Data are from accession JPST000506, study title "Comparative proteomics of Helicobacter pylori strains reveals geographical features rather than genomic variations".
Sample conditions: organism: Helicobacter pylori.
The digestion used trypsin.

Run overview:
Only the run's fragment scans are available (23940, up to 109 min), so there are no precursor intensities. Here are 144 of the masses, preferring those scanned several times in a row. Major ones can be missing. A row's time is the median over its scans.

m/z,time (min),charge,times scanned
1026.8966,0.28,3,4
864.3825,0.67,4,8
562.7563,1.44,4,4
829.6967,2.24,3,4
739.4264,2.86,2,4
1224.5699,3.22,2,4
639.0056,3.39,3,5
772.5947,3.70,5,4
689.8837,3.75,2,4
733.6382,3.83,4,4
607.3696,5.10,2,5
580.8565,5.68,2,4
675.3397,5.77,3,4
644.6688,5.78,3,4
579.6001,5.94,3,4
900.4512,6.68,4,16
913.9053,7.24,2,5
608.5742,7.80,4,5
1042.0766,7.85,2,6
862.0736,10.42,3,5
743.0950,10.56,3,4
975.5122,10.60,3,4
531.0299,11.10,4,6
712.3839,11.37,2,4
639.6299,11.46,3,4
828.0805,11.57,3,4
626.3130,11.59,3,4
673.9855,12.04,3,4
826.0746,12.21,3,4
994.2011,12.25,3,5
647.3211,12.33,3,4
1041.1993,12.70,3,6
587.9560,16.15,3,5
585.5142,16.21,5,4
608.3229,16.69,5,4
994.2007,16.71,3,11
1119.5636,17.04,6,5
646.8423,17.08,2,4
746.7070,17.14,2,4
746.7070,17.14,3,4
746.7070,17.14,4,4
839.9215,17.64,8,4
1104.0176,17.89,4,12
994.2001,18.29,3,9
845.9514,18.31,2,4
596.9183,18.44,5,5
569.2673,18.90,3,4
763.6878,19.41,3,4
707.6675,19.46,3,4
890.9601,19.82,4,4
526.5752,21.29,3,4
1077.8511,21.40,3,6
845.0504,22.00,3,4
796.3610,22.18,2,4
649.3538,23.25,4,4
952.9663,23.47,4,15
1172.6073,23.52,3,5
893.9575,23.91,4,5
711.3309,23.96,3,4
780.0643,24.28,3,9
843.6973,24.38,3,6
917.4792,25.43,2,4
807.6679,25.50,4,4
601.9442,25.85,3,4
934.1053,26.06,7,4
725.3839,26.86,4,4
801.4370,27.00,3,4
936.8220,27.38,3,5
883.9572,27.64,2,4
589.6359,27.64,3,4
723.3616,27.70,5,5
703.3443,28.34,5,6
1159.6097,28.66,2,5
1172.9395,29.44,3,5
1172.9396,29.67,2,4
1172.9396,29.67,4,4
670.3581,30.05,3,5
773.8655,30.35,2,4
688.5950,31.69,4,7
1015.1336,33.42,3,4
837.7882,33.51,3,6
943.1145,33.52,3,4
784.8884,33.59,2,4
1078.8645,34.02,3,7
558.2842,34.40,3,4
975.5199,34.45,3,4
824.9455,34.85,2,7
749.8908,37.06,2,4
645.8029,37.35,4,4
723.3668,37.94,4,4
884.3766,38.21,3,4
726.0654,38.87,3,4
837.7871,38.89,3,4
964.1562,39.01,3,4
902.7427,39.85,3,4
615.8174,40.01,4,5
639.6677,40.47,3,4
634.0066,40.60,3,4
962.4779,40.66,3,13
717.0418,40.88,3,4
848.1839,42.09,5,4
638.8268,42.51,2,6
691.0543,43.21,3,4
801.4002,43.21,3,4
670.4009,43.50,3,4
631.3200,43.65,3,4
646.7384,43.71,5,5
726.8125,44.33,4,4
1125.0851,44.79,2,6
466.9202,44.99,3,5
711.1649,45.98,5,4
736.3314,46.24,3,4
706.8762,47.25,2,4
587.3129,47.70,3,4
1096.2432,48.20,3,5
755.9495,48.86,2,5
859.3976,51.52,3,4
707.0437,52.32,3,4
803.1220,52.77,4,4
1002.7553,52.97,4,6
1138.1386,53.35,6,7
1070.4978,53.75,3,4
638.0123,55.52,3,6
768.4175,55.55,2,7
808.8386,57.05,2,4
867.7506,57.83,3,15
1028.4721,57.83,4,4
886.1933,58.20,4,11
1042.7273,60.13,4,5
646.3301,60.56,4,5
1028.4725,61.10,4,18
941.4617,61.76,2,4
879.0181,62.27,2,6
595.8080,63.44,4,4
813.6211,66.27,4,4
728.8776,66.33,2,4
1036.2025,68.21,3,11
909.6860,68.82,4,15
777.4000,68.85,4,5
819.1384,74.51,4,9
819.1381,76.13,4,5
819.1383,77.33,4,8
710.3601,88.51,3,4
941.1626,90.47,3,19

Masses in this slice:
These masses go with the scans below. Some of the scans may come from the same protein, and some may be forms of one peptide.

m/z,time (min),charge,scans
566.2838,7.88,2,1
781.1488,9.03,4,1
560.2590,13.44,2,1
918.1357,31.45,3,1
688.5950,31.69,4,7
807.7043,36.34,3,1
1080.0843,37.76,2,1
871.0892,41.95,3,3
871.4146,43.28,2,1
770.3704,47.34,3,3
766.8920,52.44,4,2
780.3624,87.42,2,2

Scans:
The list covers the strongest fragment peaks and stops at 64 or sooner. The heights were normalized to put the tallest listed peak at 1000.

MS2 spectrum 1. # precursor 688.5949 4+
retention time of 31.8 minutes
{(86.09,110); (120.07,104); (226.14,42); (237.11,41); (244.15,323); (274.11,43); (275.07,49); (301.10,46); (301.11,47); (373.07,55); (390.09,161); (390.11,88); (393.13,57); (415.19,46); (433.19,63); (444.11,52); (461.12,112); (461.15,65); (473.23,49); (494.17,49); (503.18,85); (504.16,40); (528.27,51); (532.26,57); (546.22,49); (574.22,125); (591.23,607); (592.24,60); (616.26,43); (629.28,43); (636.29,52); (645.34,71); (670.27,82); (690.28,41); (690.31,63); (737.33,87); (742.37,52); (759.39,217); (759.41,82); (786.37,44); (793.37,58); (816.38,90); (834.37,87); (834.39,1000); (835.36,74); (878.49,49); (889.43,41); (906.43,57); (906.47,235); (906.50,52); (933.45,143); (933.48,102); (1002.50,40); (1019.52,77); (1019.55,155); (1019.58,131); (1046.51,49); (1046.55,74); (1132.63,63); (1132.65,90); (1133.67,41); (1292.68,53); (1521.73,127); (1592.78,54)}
Candidate: LPATYVNFLLC[Carbamidomethyl]NDALIVPTYNDPK [99%]
From: Agmatine deiminase (HGK51_00240, A0ABD7CA78)
Fragment matches:
{(86.09,110) <imm L/I>; (120.07,104) <none>; (226.14,42) <none>; (237.11,41) <y4²⁺>; (244.15,323) <none>; (274.11,43) <none>; (275.07,49) <none>; (301.10,46) <none>; (301.11,47) <int(NDA)>; (373.07,55) <none>; (390.09,161) <none>; (390.11,88) <int(C[Carbamidomethyl]ND)>; (393.13,57) <int(YND)>; (415.19,46) <none>; (433.19,63) <none>; (444.11,52) <none>; (461.12,112) <none>; (461.15,65) <int(C[Carbamidomethyl]NDA)>; (473.23,49) <y4>; (494.17,49) <none>; (503.18,85) <int(LC[Carbamidomethyl]ND)>; (504.16,40) <none>; (528.27,51) <b5-H2O>; (532.26,57) <none>; (546.22,49) <none>; (574.22,125) <none>; (591.23,607) <none>; (592.24,60) <none>; (616.26,43) <none>; (629.28,43) <none>; (636.29,52) <y5>; (645.34,71) <b6>; (670.27,82) <none>; (690.28,41) <none>; (690.31,63) <none>; (737.33,87) <y6>; (742.37,52) <b7-NH3>; (759.39,217) <none>; (759.41,82) <b7>; (786.37,44) <none>; (793.37,58) <none>; (816.38,90) <y7-H2O>; (834.37,87) <none>; (834.39,1000) <y7>; (835.36,74) <none>; (878.49,49) <none>; (889.43,41) <b8-NH3>; (906.43,57) <none>; (906.47,235) <b8>; (906.50,52) <none>; (933.45,143) <none>; (933.48,102) <y8>; (1002.50,40) <b9-NH3>; (1019.52,77) <none>; (1019.55,155) <b9>; (1019.58,131) <none>; (1046.51,49) <none>; (1046.55,74) <y9>; (1132.63,63) <none>; (1132.65,90) <b10>; (1133.67,41) <b10 M+1>; (1292.68,53) <b11>; (1521.73,127) <b13>; (1592.78,54) <b14>}

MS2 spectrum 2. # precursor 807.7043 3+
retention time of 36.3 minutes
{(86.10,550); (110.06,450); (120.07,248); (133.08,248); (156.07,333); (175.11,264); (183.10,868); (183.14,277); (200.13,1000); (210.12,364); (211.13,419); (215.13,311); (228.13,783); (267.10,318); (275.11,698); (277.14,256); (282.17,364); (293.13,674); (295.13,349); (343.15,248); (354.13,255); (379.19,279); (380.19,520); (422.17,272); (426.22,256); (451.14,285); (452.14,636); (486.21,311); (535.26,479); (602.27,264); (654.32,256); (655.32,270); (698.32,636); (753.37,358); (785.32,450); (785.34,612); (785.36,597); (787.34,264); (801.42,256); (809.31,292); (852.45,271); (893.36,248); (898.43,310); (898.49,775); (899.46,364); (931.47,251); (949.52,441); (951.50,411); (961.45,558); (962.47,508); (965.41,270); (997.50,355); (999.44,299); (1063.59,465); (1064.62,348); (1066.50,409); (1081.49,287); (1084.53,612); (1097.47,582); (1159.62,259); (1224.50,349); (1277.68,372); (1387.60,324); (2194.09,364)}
Candidate: QVVC[Carbamidomethyl]AASDGATAALSVISYLEHH plus a sodium ion in place of a proton (+21.982 Da), site not determined [40%]
From: Thioredoxin reductase (trxB, P56431), if the peptide is right
Fragment matches:
{(86.10,550) <imm L/I>; (110.06,450) <none>; (120.07,248) <none>; (133.08,248) <none>; (156.07,333) <none>; (175.11,264) <none>; (183.10,868) <none>; (183.14,277) <none>; (200.13,1000) <a2>; (210.12,364) <b2-H2O>; (211.13,419) <none>; (215.13,311) <none>; (228.13,783) <b2>; (267.10,318) <none>; (275.11,698) <none>; (277.14,256) <none>; (282.17,364) <none>; (293.13,674) <y2>; (295.13,349) <none>; (343.15,248) <none>; (354.13,255) <none>; (379.19,279) <none>; (380.19,520) <int(LEH)>; (422.17,272) <y3>; (426.22,256) <none>; (451.14,285) <none>; (452.14,636) <none>; (486.21,311) <none>; (535.26,479) <y4>; (602.27,264) <none>; (654.32,256) <none>; (655.32,270) <none>; (698.32,636) <y5>; (753.37,358) <none>; (785.32,450) <none>; (785.34,612) <none>; (785.36,597) <y6>; (787.34,264) <none>; (801.42,256) <none>; (809.31,292) <none>; (852.45,271) <none>; (893.36,248) <b9-NH3>; (898.43,310) <y7>; (898.49,775) <none>; (899.46,364) <none>; (931.47,251) <none>; (949.52,441) <none>; (951.50,411) <none>; (961.45,558) <none>; (962.47,508) <none>; (965.41,270) <none>; (997.50,355) <y8>; (999.44,299) <none>; (1063.59,465) <none>; (1064.62,348) <none>; (1066.50,409) <y9-H2O>; (1081.49,287) <none>; (1084.53,612) <y9>; (1097.47,582) <y21²⁺>; (1159.62,259) <none>; (1224.50,349) <b13>; (1277.68,372) <none>; (1387.60,324) <none>; (2194.09,364) <y21>}

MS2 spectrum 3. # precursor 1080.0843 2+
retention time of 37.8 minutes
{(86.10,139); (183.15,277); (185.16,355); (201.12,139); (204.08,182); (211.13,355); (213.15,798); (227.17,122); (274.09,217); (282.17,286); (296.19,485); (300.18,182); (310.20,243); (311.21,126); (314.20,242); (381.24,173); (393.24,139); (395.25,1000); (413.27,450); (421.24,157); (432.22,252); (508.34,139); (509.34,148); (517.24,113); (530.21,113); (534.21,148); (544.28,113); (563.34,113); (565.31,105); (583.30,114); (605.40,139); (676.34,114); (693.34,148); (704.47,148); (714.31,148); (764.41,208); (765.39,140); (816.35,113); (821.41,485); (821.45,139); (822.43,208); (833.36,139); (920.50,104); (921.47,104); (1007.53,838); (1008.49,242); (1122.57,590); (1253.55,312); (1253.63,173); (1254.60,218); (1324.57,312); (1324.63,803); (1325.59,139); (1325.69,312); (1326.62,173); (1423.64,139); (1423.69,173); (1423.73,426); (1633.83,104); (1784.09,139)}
Candidate: LVLSLPLVAMDSVGAGAGSFVR [99%]
From: Hydantoinase/oxoprolinase family protein (RGC53_06750, A0AAW8XF78)
Fragment matches:
{(86.10,139) <imm L/I>; (183.15,277) <none>; (185.16,355) <a2>; (201.12,139) <none>; (204.08,182) <none>; (211.13,355) <none>; (213.15,798) <none>; (227.17,122) <none>; (274.09,217) <none>; (282.17,286) <none>; (296.19,485) <none>; (300.18,182) <none>; (310.20,243) <none>; (311.21,126) <none>; (314.20,242) <none>; (381.24,173) <int(PLVA)>; (393.24,139) <none>; (395.25,1000) <b4-H2O>; (413.27,450) <b4>; (421.24,157) <none>; (432.22,252) <none>; (508.34,139) <b5-H2O>; (509.34,148) <none>; (517.24,113) <none>; (530.21,113) <none>; (534.21,148) <none>; (544.28,113) <none>; (563.34,113) <none>; (565.31,105) <y5>; (583.30,114) <none>; (605.40,139) <b6-H2O>; (676.34,114) <y7-NH3>; (693.34,148) <y7>; (704.47,148) <none>; (714.31,148) <none>; (764.41,208) <y8>; (765.39,140) <none>; (816.35,113) <none>; (821.41,485) <y9>; (821.45,139) <none>; (822.43,208) <none>; (833.36,139) <none>; (920.50,104) <y10>; (921.47,104) <none>; (1007.53,838) <y11>; (1008.49,242) <none>; (1122.57,590) <y12>; (1253.55,312) <none>; (1253.63,173) <y13>; (1254.60,218) <none>; (1324.57,312) <none>; (1324.63,803) <y14>; (1325.59,139) <none>; (1325.69,312) <none>; (1326.62,173) <none>; (1423.64,139) <none>; (1423.69,173) <y15>; (1423.73,426) <none>; (1633.83,104) <y17>; (1784.09,139) <none>}

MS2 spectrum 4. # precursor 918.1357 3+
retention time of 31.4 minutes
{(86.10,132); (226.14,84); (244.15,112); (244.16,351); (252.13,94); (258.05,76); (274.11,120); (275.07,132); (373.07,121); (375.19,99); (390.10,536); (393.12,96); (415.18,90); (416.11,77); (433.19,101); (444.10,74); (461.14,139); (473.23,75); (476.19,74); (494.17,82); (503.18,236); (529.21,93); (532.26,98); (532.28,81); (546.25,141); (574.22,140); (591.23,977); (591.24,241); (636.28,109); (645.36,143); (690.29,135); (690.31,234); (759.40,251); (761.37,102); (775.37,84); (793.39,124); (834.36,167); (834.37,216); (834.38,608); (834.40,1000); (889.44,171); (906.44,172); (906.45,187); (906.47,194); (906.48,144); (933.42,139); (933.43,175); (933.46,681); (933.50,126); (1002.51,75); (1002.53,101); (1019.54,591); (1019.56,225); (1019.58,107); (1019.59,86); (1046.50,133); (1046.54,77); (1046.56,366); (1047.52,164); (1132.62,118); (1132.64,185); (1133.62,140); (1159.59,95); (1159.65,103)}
Candidate: LPATYVNFLLC[Carbamidomethyl]NNALIVPTYNDPK picked at isotope +2 [70%]; or LPATYVNFLLC[Carbamidomethyl]NN[Deamidated]ALIVPTYNDPK picked at isotope +1 [15%]; or LPATYVNFLLC[Carbamidomethyl]N[Deamidated]NALIVPTYNDPK picked at isotope +1 [10%]
The 1 Da shift has two readings: isotope or deamidation.
From: a variant or close relative of Agmatine deiminase (HGK51_00240, A0ABD7CA78)
Fragment matches (best match):
{(86.10,132) <imm L/I>; (226.14,84) <none>; (244.15,112) <none>; (244.16,351) <y2>; (252.13,94) <none>; (258.05,76) <none>; (274.11,120) <none>; (275.07,132) <none>; (373.07,121) <none>; (375.19,99) <none>; (390.10,536) <none>; (393.12,96) <none>; (415.18,90) <none>; (416.11,77) <none>; (433.19,101) <none>; (444.10,74) <none>; (461.14,139) <none>; (473.23,75) <y4>; (476.19,74) <none>; (494.17,82) <none>; (503.18,236) <none>; (529.21,93) <none>; (532.26,98) <none>; (532.28,81) <int(PATYV)>; (546.25,141) <none>; (574.22,140) <none>; (591.23,977) <none>; (591.24,241) <int(PTYND)>; (636.28,109) <y5>; (645.36,143) <b6>; (690.29,135) <none>; (690.31,234) <none>; (759.40,251) <b7>; (761.37,102) <none>; (775.37,84) <none>; (793.39,124) <none>; (834.36,167) <none>; (834.37,216) <none>; (834.38,608) <none>; (834.40,1000) <y7>; (889.44,171) <b8-NH3>; (906.44,172) <none>; (906.45,187) <none>; (906.47,194) <b8>; (906.48,144) <none>; (933.42,139) <none>; (933.43,175) <none>; (933.46,681) <y8>; (933.50,126) <none>; (1002.51,75) <none>; (1002.53,101) <b9-NH3>; (1019.54,591) <none>; (1019.56,225) <b9>; (1019.58,107) <none>; (1019.59,86) <none>; (1046.50,133) <none>; (1046.54,77) <none>; (1046.56,366) <y9>; (1047.52,164) <none>; (1132.62,118) <none>; (1132.64,185) <b10>; (1133.62,140) <none>; (1159.59,95) <none>; (1159.65,103) <y10>}

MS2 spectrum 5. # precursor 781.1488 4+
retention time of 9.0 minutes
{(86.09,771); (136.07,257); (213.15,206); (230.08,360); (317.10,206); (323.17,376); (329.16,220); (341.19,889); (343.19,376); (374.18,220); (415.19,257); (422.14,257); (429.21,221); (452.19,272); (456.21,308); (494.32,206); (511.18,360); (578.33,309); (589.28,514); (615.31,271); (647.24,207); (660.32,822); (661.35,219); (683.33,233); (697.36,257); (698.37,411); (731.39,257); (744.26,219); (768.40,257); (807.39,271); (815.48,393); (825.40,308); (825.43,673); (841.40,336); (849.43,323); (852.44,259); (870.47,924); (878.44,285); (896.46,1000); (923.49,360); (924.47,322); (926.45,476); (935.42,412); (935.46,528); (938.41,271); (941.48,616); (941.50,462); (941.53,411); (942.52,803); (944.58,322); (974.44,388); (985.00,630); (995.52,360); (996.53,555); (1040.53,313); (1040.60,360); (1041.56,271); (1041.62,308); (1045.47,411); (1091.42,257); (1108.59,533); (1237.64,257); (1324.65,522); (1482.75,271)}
Candidate: APYTDLPIAVLVNGGSASASEIVAGALQDH[Carbamidomethyl]K [70%]
From: Carboxyl-terminal protease (A0A6F8E842) (or a close relative), if the peptide is right
Fragment matches:
{(86.09,771) <imm L/I>; (136.07,257) <none>; (213.15,206) <none>; (230.08,360) <none>; (317.10,206) <none>; (323.17,376) <none>; (329.16,220) <none>; (341.19,889) <y2>; (343.19,376) <none>; (374.18,220) <none>; (415.19,257) <b4-H2O>; (422.14,257) <none>; (429.21,221) <none>; (452.19,272) <none>; (456.21,308) <y3>; (494.32,206) <none>; (511.18,360) <none>; (578.33,309) <none>; (589.28,514) <none>; (615.31,271) <none>; (647.24,207) <none>; (660.32,822) <none>; (661.35,219) <none>; (683.33,233) <none>; (697.36,257) <y5>; (698.37,411) <y13²⁺>; (731.39,257) <none>; (744.26,219) <none>; (768.40,257) <y6>; (807.39,271) <y7-H2O>; (815.48,393) <none>; (825.40,308) <none>; (825.43,673) <y7>; (841.40,336) <none>; (849.43,323) <y17²⁺>; (852.44,259) <none>; (870.47,924) <none>; (878.44,285) <y8-H2O>; (896.46,1000) <y8>; (923.49,360) <none>; (924.47,322) <b9-H2O>; (926.45,476) <y19-NH3²⁺>; (935.42,412) <none>; (935.46,528) <none>; (938.41,271) <none>; (941.48,616) <none>; (941.50,462) <none>; (941.53,411) <none>; (942.52,803) <b9>; (944.58,322) <none>; (974.44,388) <none>; (985.00,630) <none>; (995.52,360) <y9>; (996.53,555) <none>; (1040.53,313) <none>; (1040.60,360) <none>; (1041.56,271) <b10>; (1041.62,308) <none>; (1045.47,411) <none>; (1091.42,257) <none>; (1108.59,533) <y10>; (1237.64,257) <y11>; (1324.65,522) <y12>; (1482.75,271) <y14>}

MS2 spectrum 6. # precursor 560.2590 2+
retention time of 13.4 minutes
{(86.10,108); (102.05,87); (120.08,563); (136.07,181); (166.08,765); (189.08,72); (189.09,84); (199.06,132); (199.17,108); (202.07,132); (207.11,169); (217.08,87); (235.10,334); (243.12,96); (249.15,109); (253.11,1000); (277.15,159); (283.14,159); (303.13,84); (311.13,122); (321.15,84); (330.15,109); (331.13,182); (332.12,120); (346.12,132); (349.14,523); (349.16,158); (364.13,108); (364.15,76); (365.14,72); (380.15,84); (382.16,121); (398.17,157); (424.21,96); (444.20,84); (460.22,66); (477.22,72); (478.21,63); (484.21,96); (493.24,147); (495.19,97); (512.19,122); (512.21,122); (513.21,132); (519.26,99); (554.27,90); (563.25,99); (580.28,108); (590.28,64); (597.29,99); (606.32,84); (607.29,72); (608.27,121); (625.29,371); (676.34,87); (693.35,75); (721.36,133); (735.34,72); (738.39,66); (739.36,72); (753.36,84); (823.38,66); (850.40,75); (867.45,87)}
Candidate: NSFYLLESF [99%]
From: a variant or close relative of Metalloendopeptidase like protein (NCTC13338_01021, A0A377IRH3)
Fragment matches:
{(86.10,108) <imm L/I>; (102.05,87) <none>; (120.08,563) <none>; (136.07,181) <none>; (166.08,765) <none>; (189.08,72) <none>; (189.09,84) <none>; (199.06,132) <none>; (199.17,108) <none>; (202.07,132) <none>; (207.11,169) <none>; (217.08,87) <none>; (235.10,334) <none>; (243.12,96) <none>; (249.15,109) <none>; (253.11,1000) <y2>; (277.15,159) <none>; (283.14,159) <none>; (303.13,84) <none>; (311.13,122) <none>; (321.15,84) <a3>; (330.15,109) <none>; (331.13,182) <b3-H2O>; (332.12,120) <b3-NH3>; (346.12,132) <none>; (349.14,523) <none>; (349.16,158) <b3>; (364.13,108) <none>; (364.15,76) <y3-H2O>; (365.14,72) <none>; (380.15,84) <none>; (382.16,121) <y3>; (398.17,157) <int(SFY)>; (424.21,96) <none>; (444.20,84) <none>; (460.22,66) <none>; (477.22,72) <y4-H2O>; (478.21,63) <none>; (484.21,96) <a4>; (493.24,147) <none>; (495.19,97) <b4-NH3>; (512.19,122) <none>; (512.21,122) <b4>; (513.21,132) <none>; (519.26,99) <none>; (554.27,90) <none>; (563.25,99) <none>; (580.28,108) <none>; (590.28,64) <none>; (597.29,99) <none>; (606.32,84) <none>; (607.29,72) <b5-H2O>; (608.27,121) <b5-NH3>; (625.29,371) <b5>; (676.34,87) <none>; (693.35,75) <none>; (721.36,133) <b6-NH3>; (735.34,72) <none>; (738.39,66) <b6>; (739.36,72) <none>; (753.36,84) <y6-H2O>; (823.38,66) <none>; (850.40,75) <b7-NH3>; (867.45,87) <b7>}

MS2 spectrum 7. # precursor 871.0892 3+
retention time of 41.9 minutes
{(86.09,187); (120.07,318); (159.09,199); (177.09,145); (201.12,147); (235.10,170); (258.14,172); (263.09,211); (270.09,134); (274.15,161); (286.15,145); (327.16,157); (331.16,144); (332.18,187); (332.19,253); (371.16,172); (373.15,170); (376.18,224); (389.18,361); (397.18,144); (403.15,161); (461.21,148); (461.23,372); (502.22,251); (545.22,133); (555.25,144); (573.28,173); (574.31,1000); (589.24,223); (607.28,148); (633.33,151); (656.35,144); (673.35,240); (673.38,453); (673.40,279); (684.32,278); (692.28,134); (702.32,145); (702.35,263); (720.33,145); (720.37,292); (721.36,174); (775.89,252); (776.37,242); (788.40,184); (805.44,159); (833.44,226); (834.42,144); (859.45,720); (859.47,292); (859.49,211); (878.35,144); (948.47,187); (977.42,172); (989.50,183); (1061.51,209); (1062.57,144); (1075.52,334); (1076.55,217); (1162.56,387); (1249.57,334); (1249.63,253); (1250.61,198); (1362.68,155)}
Candidate: LSSGIDFIIDPGFSSSEWVLENAK [99%]
From: Metallo-beta-lactamase (AM496_05760, A0ABD4B4U9)
Fragment matches:
{(86.09,187) <none>; (120.07,318) <none>; (159.09,199) <none>; (177.09,145) <none>; (201.12,147) <b2>; (235.10,170) <none>; (258.14,172) <int(SGI)>; (263.09,211) <none>; (270.09,134) <none>; (274.15,161) <none>; (286.15,145) <none>; (327.16,157) <b4-H2O>; (331.16,144) <none>; (332.18,187) <none>; (332.19,253) <y3>; (371.16,172) <none>; (373.15,170) <none>; (376.18,224) <none>; (389.18,361) <int(PGFS)>; (397.18,144) <none>; (403.15,161) <none>; (461.21,148) <none>; (461.23,372) <y4>; (502.22,251) <none>; (545.22,133) <none>; (555.25,144) <none>; (573.28,173) <b6>; (574.31,1000) <y5>; (589.24,223) <none>; (607.28,148) <none>; (633.33,151) <none>; (656.35,144) <y6-NH3>; (673.35,240) <none>; (673.38,453) <none>; (673.40,279) <y6>; (684.32,278) <none>; (692.28,134) <none>; (702.32,145) <none>; (702.35,263) <b7-H2O>; (720.33,145) <none>; (720.37,292) <b7>; (721.36,174) <none>; (775.89,252) <y14²⁺>; (776.37,242) <none>; (788.40,184) <none>; (805.44,159) <a8>; (833.44,226) <b8>; (834.42,144) <none>; (859.45,720) <none>; (859.47,292) <y7>; (859.49,211) <none>; (878.35,144) <none>; (948.47,187) <none>; (977.42,172) <none>; (989.50,183) <none>; (1061.51,209) <b10>; (1062.57,144) <none>; (1075.52,334) <y9>; (1076.55,217) <none>; (1162.56,387) <y10>; (1249.57,334) <none>; (1249.63,253) <y11>; (1250.61,198) <y11 M+1>; (1362.68,155) <b13>}

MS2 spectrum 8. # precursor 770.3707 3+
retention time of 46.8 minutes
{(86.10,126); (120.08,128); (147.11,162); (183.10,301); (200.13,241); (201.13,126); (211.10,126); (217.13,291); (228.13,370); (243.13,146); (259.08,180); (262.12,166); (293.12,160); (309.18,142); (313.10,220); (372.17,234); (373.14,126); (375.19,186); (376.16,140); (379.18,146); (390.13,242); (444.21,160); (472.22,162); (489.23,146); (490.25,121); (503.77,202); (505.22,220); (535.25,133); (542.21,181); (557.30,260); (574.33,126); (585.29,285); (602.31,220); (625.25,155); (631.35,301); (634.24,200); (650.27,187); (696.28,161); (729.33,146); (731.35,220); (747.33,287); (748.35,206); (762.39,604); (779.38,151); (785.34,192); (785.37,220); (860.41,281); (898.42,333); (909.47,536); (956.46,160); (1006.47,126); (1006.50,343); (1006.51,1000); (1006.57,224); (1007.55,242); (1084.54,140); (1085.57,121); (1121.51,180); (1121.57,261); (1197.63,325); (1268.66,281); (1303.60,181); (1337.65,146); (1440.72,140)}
Candidate: AGVFNIEELNTDPFMEELIK [99%]
From: a variant or close relative of Saccharopine dehydrogenase family protein (F7218_02925, A0A0M0MVJ3)
Fragment matches:
{(86.10,126) <none>; (120.08,128) <imm F>; (147.11,162) <y1>; (183.10,301) <none>; (200.13,241) <a3>; (201.13,126) <none>; (211.10,126) <none>; (217.13,291) <none>; (228.13,370) <b3>; (243.13,146) <none>; (259.08,180) <none>; (262.12,166) <none>; (293.12,160) <none>; (309.18,142) <none>; (313.10,220) <none>; (372.17,234) <int(IEE)>; (373.14,126) <none>; (375.19,186) <b4>; (376.16,140) <int(PFM)>; (379.18,146) <none>; (390.13,242) <int(MEE)>; (444.21,160) <none>; (472.22,162) <b5-NH3>; (489.23,146) <b5>; (490.25,121) <none>; (503.77,202) <y8²⁺>; (505.22,220) <none>; (535.25,133) <none>; (542.21,181) <none>; (557.30,260) <none>; (574.33,126) <a6>; (585.29,285) <b6-NH3>; (602.31,220) <b6>; (625.25,155) <none>; (631.35,301) <y5>; (634.24,200) <int(PFMEE)>; (650.27,187) <none>; (696.28,161) <none>; (729.33,146) <none>; (731.35,220) <b7>; (747.33,287) <int(PFMEEL)>; (748.35,206) <none>; (762.39,604) <y6>; (779.38,151) <none>; (785.34,192) <none>; (785.37,220) <none>; (860.41,281) <b8>; (898.42,333) <none>; (909.47,536) <y7>; (956.46,160) <b9-NH3>; (1006.47,126) <none>; (1006.50,343) <none>; (1006.51,1000) <y8>; (1006.57,224) <none>; (1007.55,242) <none>; (1084.54,140) <none>; (1085.57,121) <none>; (1121.51,180) <none>; (1121.57,261) <y9>; (1197.63,325) <none>; (1268.66,281) <none>; (1303.60,181) <b12>; (1337.65,146) <none>; (1440.72,140) <none>}

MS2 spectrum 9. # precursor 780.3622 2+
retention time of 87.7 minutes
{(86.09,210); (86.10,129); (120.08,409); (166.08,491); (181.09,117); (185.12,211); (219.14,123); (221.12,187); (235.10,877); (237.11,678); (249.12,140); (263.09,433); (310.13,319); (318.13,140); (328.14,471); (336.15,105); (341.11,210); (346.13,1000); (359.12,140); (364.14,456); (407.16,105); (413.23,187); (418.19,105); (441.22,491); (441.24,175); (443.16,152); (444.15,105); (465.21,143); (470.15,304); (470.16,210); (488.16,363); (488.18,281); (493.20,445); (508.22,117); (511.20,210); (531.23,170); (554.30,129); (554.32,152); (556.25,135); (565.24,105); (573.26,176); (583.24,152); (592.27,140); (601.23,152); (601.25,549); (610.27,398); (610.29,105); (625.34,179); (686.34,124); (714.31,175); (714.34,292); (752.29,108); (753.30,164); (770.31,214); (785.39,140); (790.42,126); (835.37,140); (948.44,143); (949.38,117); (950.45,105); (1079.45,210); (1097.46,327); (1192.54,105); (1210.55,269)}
Candidate: DFTFVC[Carbamidomethyl]PTEIIAF [99%]
From: 26 kDa antigen (F7218_02555, Q93SI8)
Fragment matches:
{(86.09,210) <imm L/I>; (86.10,129) <none>; (120.08,409) <imm F>; (166.08,491) <y1>; (181.09,117) <none>; (185.12,211) <none>; (219.14,123) <none>; (221.12,187) <none>; (235.10,877) <a2>; (237.11,678) <y2>; (249.12,140) <none>; (263.09,433) <b2>; (310.13,319) <none>; (318.13,140) <none>; (328.14,471) <none>; (336.15,105) <a3>; (341.11,210) <none>; (346.13,1000) <b3-H2O>; (359.12,140) <none>; (364.14,456) <b3>; (407.16,105) <none>; (413.23,187) <none>; (418.19,105) <none>; (441.22,491) <none>; (441.24,175) <int(PTEI)>; (443.16,152) <none>; (444.15,105) <none>; (465.21,143) <none>; (470.15,304) <none>; (470.16,210) <none>; (488.16,363) <none>; (488.18,281) <int(C[Carbamidomethyl]PTE)>; (493.20,445) <b4-H2O>; (508.22,117) <int(TFVC[Carbamidomethyl])>; (511.20,210) <b4>; (531.23,170) <none>; (554.30,129) <none>; (554.32,152) <int(PTEII)>; (556.25,135) <none>; (565.24,105) <none>; (573.26,176) <none>; (583.24,152) <none>; (592.27,140) <b5-H2O>; (601.23,152) <none>; (601.25,549) <none>; (610.27,398) <none>; (610.29,105) <b5>; (625.34,179) <int(PTEIIA)>; (686.34,124) <none>; (714.31,175) <none>; (714.34,292) <none>; (752.29,108) <b6-H2O>; (753.30,164) <none>; (770.31,214) <b6>; (785.39,140) <none>; (790.42,126) <y7>; (835.37,140) <none>; (948.44,143) <none>; (949.38,117) <none>; (950.45,105) <y8>; (1079.45,210) <b9-H2O>; (1097.46,327) <b9>; (1192.54,105) <b10-H2O>; (1210.55,269) <b10>}

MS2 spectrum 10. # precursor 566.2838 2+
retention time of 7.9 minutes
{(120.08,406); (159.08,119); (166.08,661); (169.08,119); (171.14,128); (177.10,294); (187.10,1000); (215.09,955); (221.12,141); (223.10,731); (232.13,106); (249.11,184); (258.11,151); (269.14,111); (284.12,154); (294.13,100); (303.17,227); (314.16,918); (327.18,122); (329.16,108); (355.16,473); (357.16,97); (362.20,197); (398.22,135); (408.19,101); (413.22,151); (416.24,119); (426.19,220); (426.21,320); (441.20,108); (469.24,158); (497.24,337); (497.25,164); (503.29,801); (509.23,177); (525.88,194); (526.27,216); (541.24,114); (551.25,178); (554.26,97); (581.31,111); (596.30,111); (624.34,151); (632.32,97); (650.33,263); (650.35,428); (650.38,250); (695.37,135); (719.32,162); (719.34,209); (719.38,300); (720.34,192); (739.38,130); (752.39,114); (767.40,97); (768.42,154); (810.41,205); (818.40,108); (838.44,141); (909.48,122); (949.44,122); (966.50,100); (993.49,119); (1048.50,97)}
Candidate: DVVVPAWAAGF [99%]
From: Hydantoinase/oxoprolinase family protein (RGC53_06750, A0AAW8XF78)
Fragment matches:
{(120.08,406) <imm F>; (159.08,119) <none>; (166.08,661) <y1>; (169.08,119) <none>; (171.14,128) <none>; (177.10,294) <none>; (187.10,1000) <a2>; (215.09,955) <b2>; (221.12,141) <none>; (223.10,731) <y2>; (232.13,106) <none>; (249.11,184) <none>; (258.11,151) <none>; (269.14,111) <none>; (284.12,154) <none>; (294.13,100) <y3>; (303.17,227) <none>; (314.16,918) <b3>; (327.18,122) <none>; (329.16,108) <none>; (355.16,473) <none>; (357.16,97) <none>; (362.20,197) <none>; (398.22,135) <none>; (408.19,101) <none>; (413.22,151) <b4>; (416.24,119) <none>; (426.19,220) <none>; (426.21,320) <none>; (441.20,108) <none>; (469.24,158) <none>; (497.24,337) <none>; (497.25,164) <none>; (503.29,801) <none>; (509.23,177) <none>; (525.88,194) <none>; (526.27,216) <none>; (541.24,114) <none>; (551.25,178) <y5>; (554.26,97) <none>; (581.31,111) <b6>; (596.30,111) <none>; (624.34,151) <none>; (632.32,97) <none>; (650.33,263) <none>; (650.35,428) <none>; (650.38,250) <none>; (695.37,135) <none>; (719.32,162) <none>; (719.34,209) <y7>; (719.38,300) <none>; (720.34,192) <y7 M+1>; (739.38,130) <none>; (752.39,114) <none>; (767.40,97) <b7>; (768.42,154) <none>; (810.41,205) <none>; (818.40,108) <y8>; (838.44,141) <b8>; (909.48,122) <b9>; (949.44,122) <none>; (966.50,100) <b10>; (993.49,119) <none>; (1048.50,97) <none>}

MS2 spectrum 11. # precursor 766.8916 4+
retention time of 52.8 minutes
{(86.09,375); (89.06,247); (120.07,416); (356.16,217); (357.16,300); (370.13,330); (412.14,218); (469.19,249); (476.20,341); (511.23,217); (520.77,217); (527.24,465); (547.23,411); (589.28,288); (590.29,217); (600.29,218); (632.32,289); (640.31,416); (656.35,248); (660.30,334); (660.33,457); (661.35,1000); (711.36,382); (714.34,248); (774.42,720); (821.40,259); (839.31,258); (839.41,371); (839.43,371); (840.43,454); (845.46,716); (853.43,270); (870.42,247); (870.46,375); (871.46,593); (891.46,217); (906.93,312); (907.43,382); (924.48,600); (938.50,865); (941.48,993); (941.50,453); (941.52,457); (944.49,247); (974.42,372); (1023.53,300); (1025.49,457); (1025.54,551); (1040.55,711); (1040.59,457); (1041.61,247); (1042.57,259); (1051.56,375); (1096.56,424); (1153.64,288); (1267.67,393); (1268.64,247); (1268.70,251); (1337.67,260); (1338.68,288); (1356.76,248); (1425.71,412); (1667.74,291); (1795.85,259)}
Candidate: APYTNLPIAVLVNGGSASASEIVAGALQDHK picked at isotope +1 [90%]
From: Carboxyl-terminal protease (A0A6F8E842)
Fragment matches:
{(86.09,375) <imm L/I>; (89.06,247) <none>; (120.07,416) <none>; (356.16,217) <none>; (357.16,300) <none>; (370.13,330) <none>; (412.14,218) <none>; (469.19,249) <none>; (476.20,341) <int(PYTN)>; (511.23,217) <none>; (520.77,217) <none>; (527.24,465) <y4>; (547.23,411) <b5>; (589.28,288) <int(PYTNL)>; (590.29,217) <int(PYTNL) M+1>; (600.29,218) <none>; (632.32,289) <a6>; (640.31,416) <none>; (656.35,248) <none>; (660.30,334) <none>; (660.33,457) <b6>; (661.35,1000) <y13-NH3²⁺>; (711.36,382) <y6>; (714.34,248) <none>; (774.42,720) <none>; (821.40,259) <y8-H2O>; (839.31,258) <none>; (839.41,371) <none>; (839.43,371) <y8>; (840.43,454) <y18-H2O²⁺>; (845.46,716) <none>; (853.43,270) <b8-NH3>; (870.42,247) <none>; (870.46,375) <b8>; (871.46,593) <b8 M+1>; (891.46,217) <none>; (906.93,312) <none>; (907.43,382) <none>; (924.48,600) <b9-NH3>; (938.50,865) <y9>; (941.48,993) <none>; (941.50,453) <none>; (941.52,457) <b9>; (944.49,247) <none>; (974.42,372) <none>; (1023.53,300) <b10-NH3>; (1025.49,457) <none>; (1025.54,551) <none>; (1040.55,711) <none>; (1040.59,457) <b10>; (1041.61,247) <none>; (1042.57,259) <none>; (1051.56,375) <y10>; (1096.56,424) <none>; (1153.64,288) <b11>; (1267.67,393) <y12>; (1268.64,247) <none>; (1268.70,251) <none>; (1337.67,260) <none>; (1338.68,288) <y13>; (1356.76,248) <none>; (1425.71,412) <y14>; (1667.74,291) <none>; (1795.85,259) <none>}

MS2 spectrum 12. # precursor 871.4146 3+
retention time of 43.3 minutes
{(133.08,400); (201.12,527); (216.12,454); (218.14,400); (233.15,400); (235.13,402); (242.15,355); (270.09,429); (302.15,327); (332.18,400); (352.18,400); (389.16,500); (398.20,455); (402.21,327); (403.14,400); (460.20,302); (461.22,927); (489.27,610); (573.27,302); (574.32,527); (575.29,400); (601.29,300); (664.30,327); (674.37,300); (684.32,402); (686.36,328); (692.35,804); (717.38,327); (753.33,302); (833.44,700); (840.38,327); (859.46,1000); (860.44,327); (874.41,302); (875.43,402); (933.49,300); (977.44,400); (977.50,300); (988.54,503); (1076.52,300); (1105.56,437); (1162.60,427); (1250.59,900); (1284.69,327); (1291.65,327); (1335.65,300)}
Candidate: unidentified

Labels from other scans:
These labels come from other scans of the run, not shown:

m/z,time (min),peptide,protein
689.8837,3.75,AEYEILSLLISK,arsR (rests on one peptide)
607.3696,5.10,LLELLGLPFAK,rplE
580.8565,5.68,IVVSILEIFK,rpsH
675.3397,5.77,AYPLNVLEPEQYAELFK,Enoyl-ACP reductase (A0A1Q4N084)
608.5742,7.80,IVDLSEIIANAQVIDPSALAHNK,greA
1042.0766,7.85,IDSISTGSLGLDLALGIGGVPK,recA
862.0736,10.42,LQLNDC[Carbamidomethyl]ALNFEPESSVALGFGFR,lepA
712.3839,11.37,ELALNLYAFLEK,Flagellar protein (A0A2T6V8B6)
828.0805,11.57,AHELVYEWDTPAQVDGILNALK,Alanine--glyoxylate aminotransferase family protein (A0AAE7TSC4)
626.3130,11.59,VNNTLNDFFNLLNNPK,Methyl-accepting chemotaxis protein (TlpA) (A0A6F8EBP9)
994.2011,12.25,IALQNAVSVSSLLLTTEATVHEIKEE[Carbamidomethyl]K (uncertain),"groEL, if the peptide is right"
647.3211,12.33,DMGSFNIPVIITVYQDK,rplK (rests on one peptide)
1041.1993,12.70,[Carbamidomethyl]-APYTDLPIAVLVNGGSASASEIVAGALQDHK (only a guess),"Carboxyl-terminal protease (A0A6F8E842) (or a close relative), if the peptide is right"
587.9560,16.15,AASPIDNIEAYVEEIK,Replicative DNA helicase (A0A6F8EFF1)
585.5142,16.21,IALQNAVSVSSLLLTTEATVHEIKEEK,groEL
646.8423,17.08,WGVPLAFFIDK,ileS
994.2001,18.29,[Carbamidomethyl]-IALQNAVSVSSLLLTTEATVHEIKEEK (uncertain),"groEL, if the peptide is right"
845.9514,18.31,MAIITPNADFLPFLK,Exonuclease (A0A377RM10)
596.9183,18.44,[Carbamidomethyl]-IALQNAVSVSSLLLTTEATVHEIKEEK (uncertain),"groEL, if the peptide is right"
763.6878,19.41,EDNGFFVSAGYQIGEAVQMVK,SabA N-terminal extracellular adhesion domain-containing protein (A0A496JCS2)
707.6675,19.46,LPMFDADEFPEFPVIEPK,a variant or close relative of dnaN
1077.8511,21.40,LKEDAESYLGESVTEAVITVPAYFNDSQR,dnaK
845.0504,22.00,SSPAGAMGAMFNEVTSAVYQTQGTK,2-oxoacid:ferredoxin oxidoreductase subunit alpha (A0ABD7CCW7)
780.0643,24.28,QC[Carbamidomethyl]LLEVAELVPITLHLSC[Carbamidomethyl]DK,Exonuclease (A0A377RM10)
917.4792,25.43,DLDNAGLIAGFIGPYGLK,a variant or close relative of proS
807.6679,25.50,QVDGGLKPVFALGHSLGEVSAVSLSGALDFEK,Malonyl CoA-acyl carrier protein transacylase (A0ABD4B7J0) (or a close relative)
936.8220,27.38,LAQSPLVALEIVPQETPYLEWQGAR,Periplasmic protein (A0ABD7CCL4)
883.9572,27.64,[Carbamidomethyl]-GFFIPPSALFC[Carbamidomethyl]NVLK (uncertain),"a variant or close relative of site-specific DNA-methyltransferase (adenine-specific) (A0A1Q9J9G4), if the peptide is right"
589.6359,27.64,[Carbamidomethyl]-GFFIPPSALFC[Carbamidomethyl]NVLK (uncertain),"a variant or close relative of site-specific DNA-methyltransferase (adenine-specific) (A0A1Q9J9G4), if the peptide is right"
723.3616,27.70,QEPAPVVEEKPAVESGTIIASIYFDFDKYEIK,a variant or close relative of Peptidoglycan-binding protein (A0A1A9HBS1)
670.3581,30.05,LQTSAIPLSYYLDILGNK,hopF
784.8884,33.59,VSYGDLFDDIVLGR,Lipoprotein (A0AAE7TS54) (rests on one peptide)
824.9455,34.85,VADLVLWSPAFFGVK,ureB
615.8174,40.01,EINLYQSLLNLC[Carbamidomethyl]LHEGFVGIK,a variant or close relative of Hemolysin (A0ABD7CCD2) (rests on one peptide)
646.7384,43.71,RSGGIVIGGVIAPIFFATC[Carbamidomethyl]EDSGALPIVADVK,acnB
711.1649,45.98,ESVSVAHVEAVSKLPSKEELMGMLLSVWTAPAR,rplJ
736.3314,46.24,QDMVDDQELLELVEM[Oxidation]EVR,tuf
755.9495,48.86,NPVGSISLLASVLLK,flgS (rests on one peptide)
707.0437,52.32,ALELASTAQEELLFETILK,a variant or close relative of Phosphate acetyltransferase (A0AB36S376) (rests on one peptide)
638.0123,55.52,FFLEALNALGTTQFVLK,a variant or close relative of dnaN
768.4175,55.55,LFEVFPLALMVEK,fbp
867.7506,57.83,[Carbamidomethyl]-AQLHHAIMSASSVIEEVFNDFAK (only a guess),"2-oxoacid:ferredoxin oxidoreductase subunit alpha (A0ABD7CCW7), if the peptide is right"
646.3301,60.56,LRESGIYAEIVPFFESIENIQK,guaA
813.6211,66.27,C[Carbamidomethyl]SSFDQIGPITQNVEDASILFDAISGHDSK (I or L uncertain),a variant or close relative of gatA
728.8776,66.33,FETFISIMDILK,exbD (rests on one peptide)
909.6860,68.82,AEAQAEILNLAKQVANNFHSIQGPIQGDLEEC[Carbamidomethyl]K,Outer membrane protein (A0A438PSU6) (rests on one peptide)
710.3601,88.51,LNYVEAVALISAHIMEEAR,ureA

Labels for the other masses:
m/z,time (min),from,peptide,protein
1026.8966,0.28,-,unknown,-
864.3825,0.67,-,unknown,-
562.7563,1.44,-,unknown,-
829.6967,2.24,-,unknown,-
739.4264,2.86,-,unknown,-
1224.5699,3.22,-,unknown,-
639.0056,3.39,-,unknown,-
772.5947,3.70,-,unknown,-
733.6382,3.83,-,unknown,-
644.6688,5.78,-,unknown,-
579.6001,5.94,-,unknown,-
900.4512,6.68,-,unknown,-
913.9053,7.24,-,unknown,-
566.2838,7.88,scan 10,DVVVPAWAAGF,Hydantoinase/oxoprolinase family protein (A0AAW8XF78)
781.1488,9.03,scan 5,APYTDLPIAVLVNGGSASASEIVAGALQDH[Carbamidomethyl]K (uncertain),"Carboxyl-terminal protease (A0A6F8E842) (or a close relative), if the peptide is right"
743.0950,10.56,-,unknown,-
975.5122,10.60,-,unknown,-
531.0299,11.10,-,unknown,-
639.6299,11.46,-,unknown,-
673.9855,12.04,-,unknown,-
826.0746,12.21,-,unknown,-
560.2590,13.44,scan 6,NSFYLLESF,a variant or close relative of Metalloendopeptidase like protein (A0A377IRH3)
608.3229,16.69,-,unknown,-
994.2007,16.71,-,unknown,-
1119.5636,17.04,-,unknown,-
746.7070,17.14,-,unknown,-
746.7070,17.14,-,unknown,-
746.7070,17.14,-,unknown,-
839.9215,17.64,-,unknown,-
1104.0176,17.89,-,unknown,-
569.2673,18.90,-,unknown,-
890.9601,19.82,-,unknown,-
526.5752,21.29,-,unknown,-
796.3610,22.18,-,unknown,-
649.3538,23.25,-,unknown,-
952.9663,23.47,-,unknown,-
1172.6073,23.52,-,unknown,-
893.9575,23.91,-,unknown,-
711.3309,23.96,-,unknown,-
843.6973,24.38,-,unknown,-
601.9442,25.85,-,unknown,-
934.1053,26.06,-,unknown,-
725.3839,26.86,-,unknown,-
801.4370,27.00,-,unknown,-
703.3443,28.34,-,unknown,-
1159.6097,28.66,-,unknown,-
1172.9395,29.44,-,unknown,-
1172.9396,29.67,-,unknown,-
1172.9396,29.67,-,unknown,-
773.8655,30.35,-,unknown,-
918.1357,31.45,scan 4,LPATYVNFLLC[Carbamidomethyl]NNALIVPTYNDPK picked at isotope +2 (uncertain),a variant or close relative of Agmatine deiminase (A0ABD7CA78)
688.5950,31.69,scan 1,LPATYVNFLLC[Carbamidomethyl]NDALIVPTYNDPK,Agmatine deiminase (A0ABD7CA78)
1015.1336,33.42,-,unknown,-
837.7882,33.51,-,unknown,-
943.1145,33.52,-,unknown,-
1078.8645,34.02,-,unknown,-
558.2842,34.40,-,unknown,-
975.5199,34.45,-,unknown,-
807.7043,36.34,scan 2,"QVVC[Carbamidomethyl]AASDGATAALSVISYLEHH and a sodium ion in place of a proton (+21.982 Da), position not fixed by the fragments (only a guess)","trxB, if the peptide is right"
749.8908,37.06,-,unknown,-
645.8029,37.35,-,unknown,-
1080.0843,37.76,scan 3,LVLSLPLVAMDSVGAGAGSFVR,Hydantoinase/oxoprolinase family protein (A0AAW8XF78)
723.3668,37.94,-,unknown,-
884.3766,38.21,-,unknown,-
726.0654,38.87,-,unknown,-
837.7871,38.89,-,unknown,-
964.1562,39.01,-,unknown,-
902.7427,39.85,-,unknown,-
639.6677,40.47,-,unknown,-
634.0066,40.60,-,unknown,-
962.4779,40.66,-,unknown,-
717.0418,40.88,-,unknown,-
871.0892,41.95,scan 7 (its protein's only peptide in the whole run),LSSGIDFIIDPGFSSSEWVLENAK,Metallo-beta-lactamase (A0ABD4B4U9) (rests on one peptide)
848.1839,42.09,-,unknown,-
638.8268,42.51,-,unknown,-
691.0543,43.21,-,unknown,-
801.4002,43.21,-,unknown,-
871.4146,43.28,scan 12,unknown,-
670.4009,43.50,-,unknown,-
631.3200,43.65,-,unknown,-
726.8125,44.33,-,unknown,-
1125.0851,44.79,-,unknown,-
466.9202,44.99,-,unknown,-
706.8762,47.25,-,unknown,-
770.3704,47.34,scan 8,AGVFNIEELNTDPFMEELIK,a variant or close relative of Saccharopine dehydrogenase family protein (A0A0M0MVJ3)
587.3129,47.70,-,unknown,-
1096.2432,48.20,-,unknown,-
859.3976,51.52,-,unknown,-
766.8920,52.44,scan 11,APYTNLPIAVLVNGGSASASEIVAGALQDHK picked at isotope +1,Carboxyl-terminal protease (A0A6F8E842)
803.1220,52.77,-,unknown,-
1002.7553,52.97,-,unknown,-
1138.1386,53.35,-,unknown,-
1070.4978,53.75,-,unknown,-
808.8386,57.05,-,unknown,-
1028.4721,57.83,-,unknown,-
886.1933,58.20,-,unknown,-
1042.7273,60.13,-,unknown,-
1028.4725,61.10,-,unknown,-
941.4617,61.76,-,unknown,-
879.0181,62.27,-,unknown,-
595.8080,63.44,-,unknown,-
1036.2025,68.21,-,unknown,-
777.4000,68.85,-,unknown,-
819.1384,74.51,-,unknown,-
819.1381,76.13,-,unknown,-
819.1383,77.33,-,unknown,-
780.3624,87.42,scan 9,DFTFVC[Carbamidomethyl]PTEIIAF,26 kDa antigen (Q93SI8)
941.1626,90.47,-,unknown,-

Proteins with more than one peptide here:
- Scans 1 and 4: 2 peptides of Agmatine deiminase (HGK51_00240, A0ABD7CA78) or of its close relatives.
- Scans 3 and 10: 2 peptides of Hydantoinase/oxoprolinase family protein (RGC53_06750, A0AAW8XF78). These scans cover residues 331-352 and 485-495 of its 713 residues.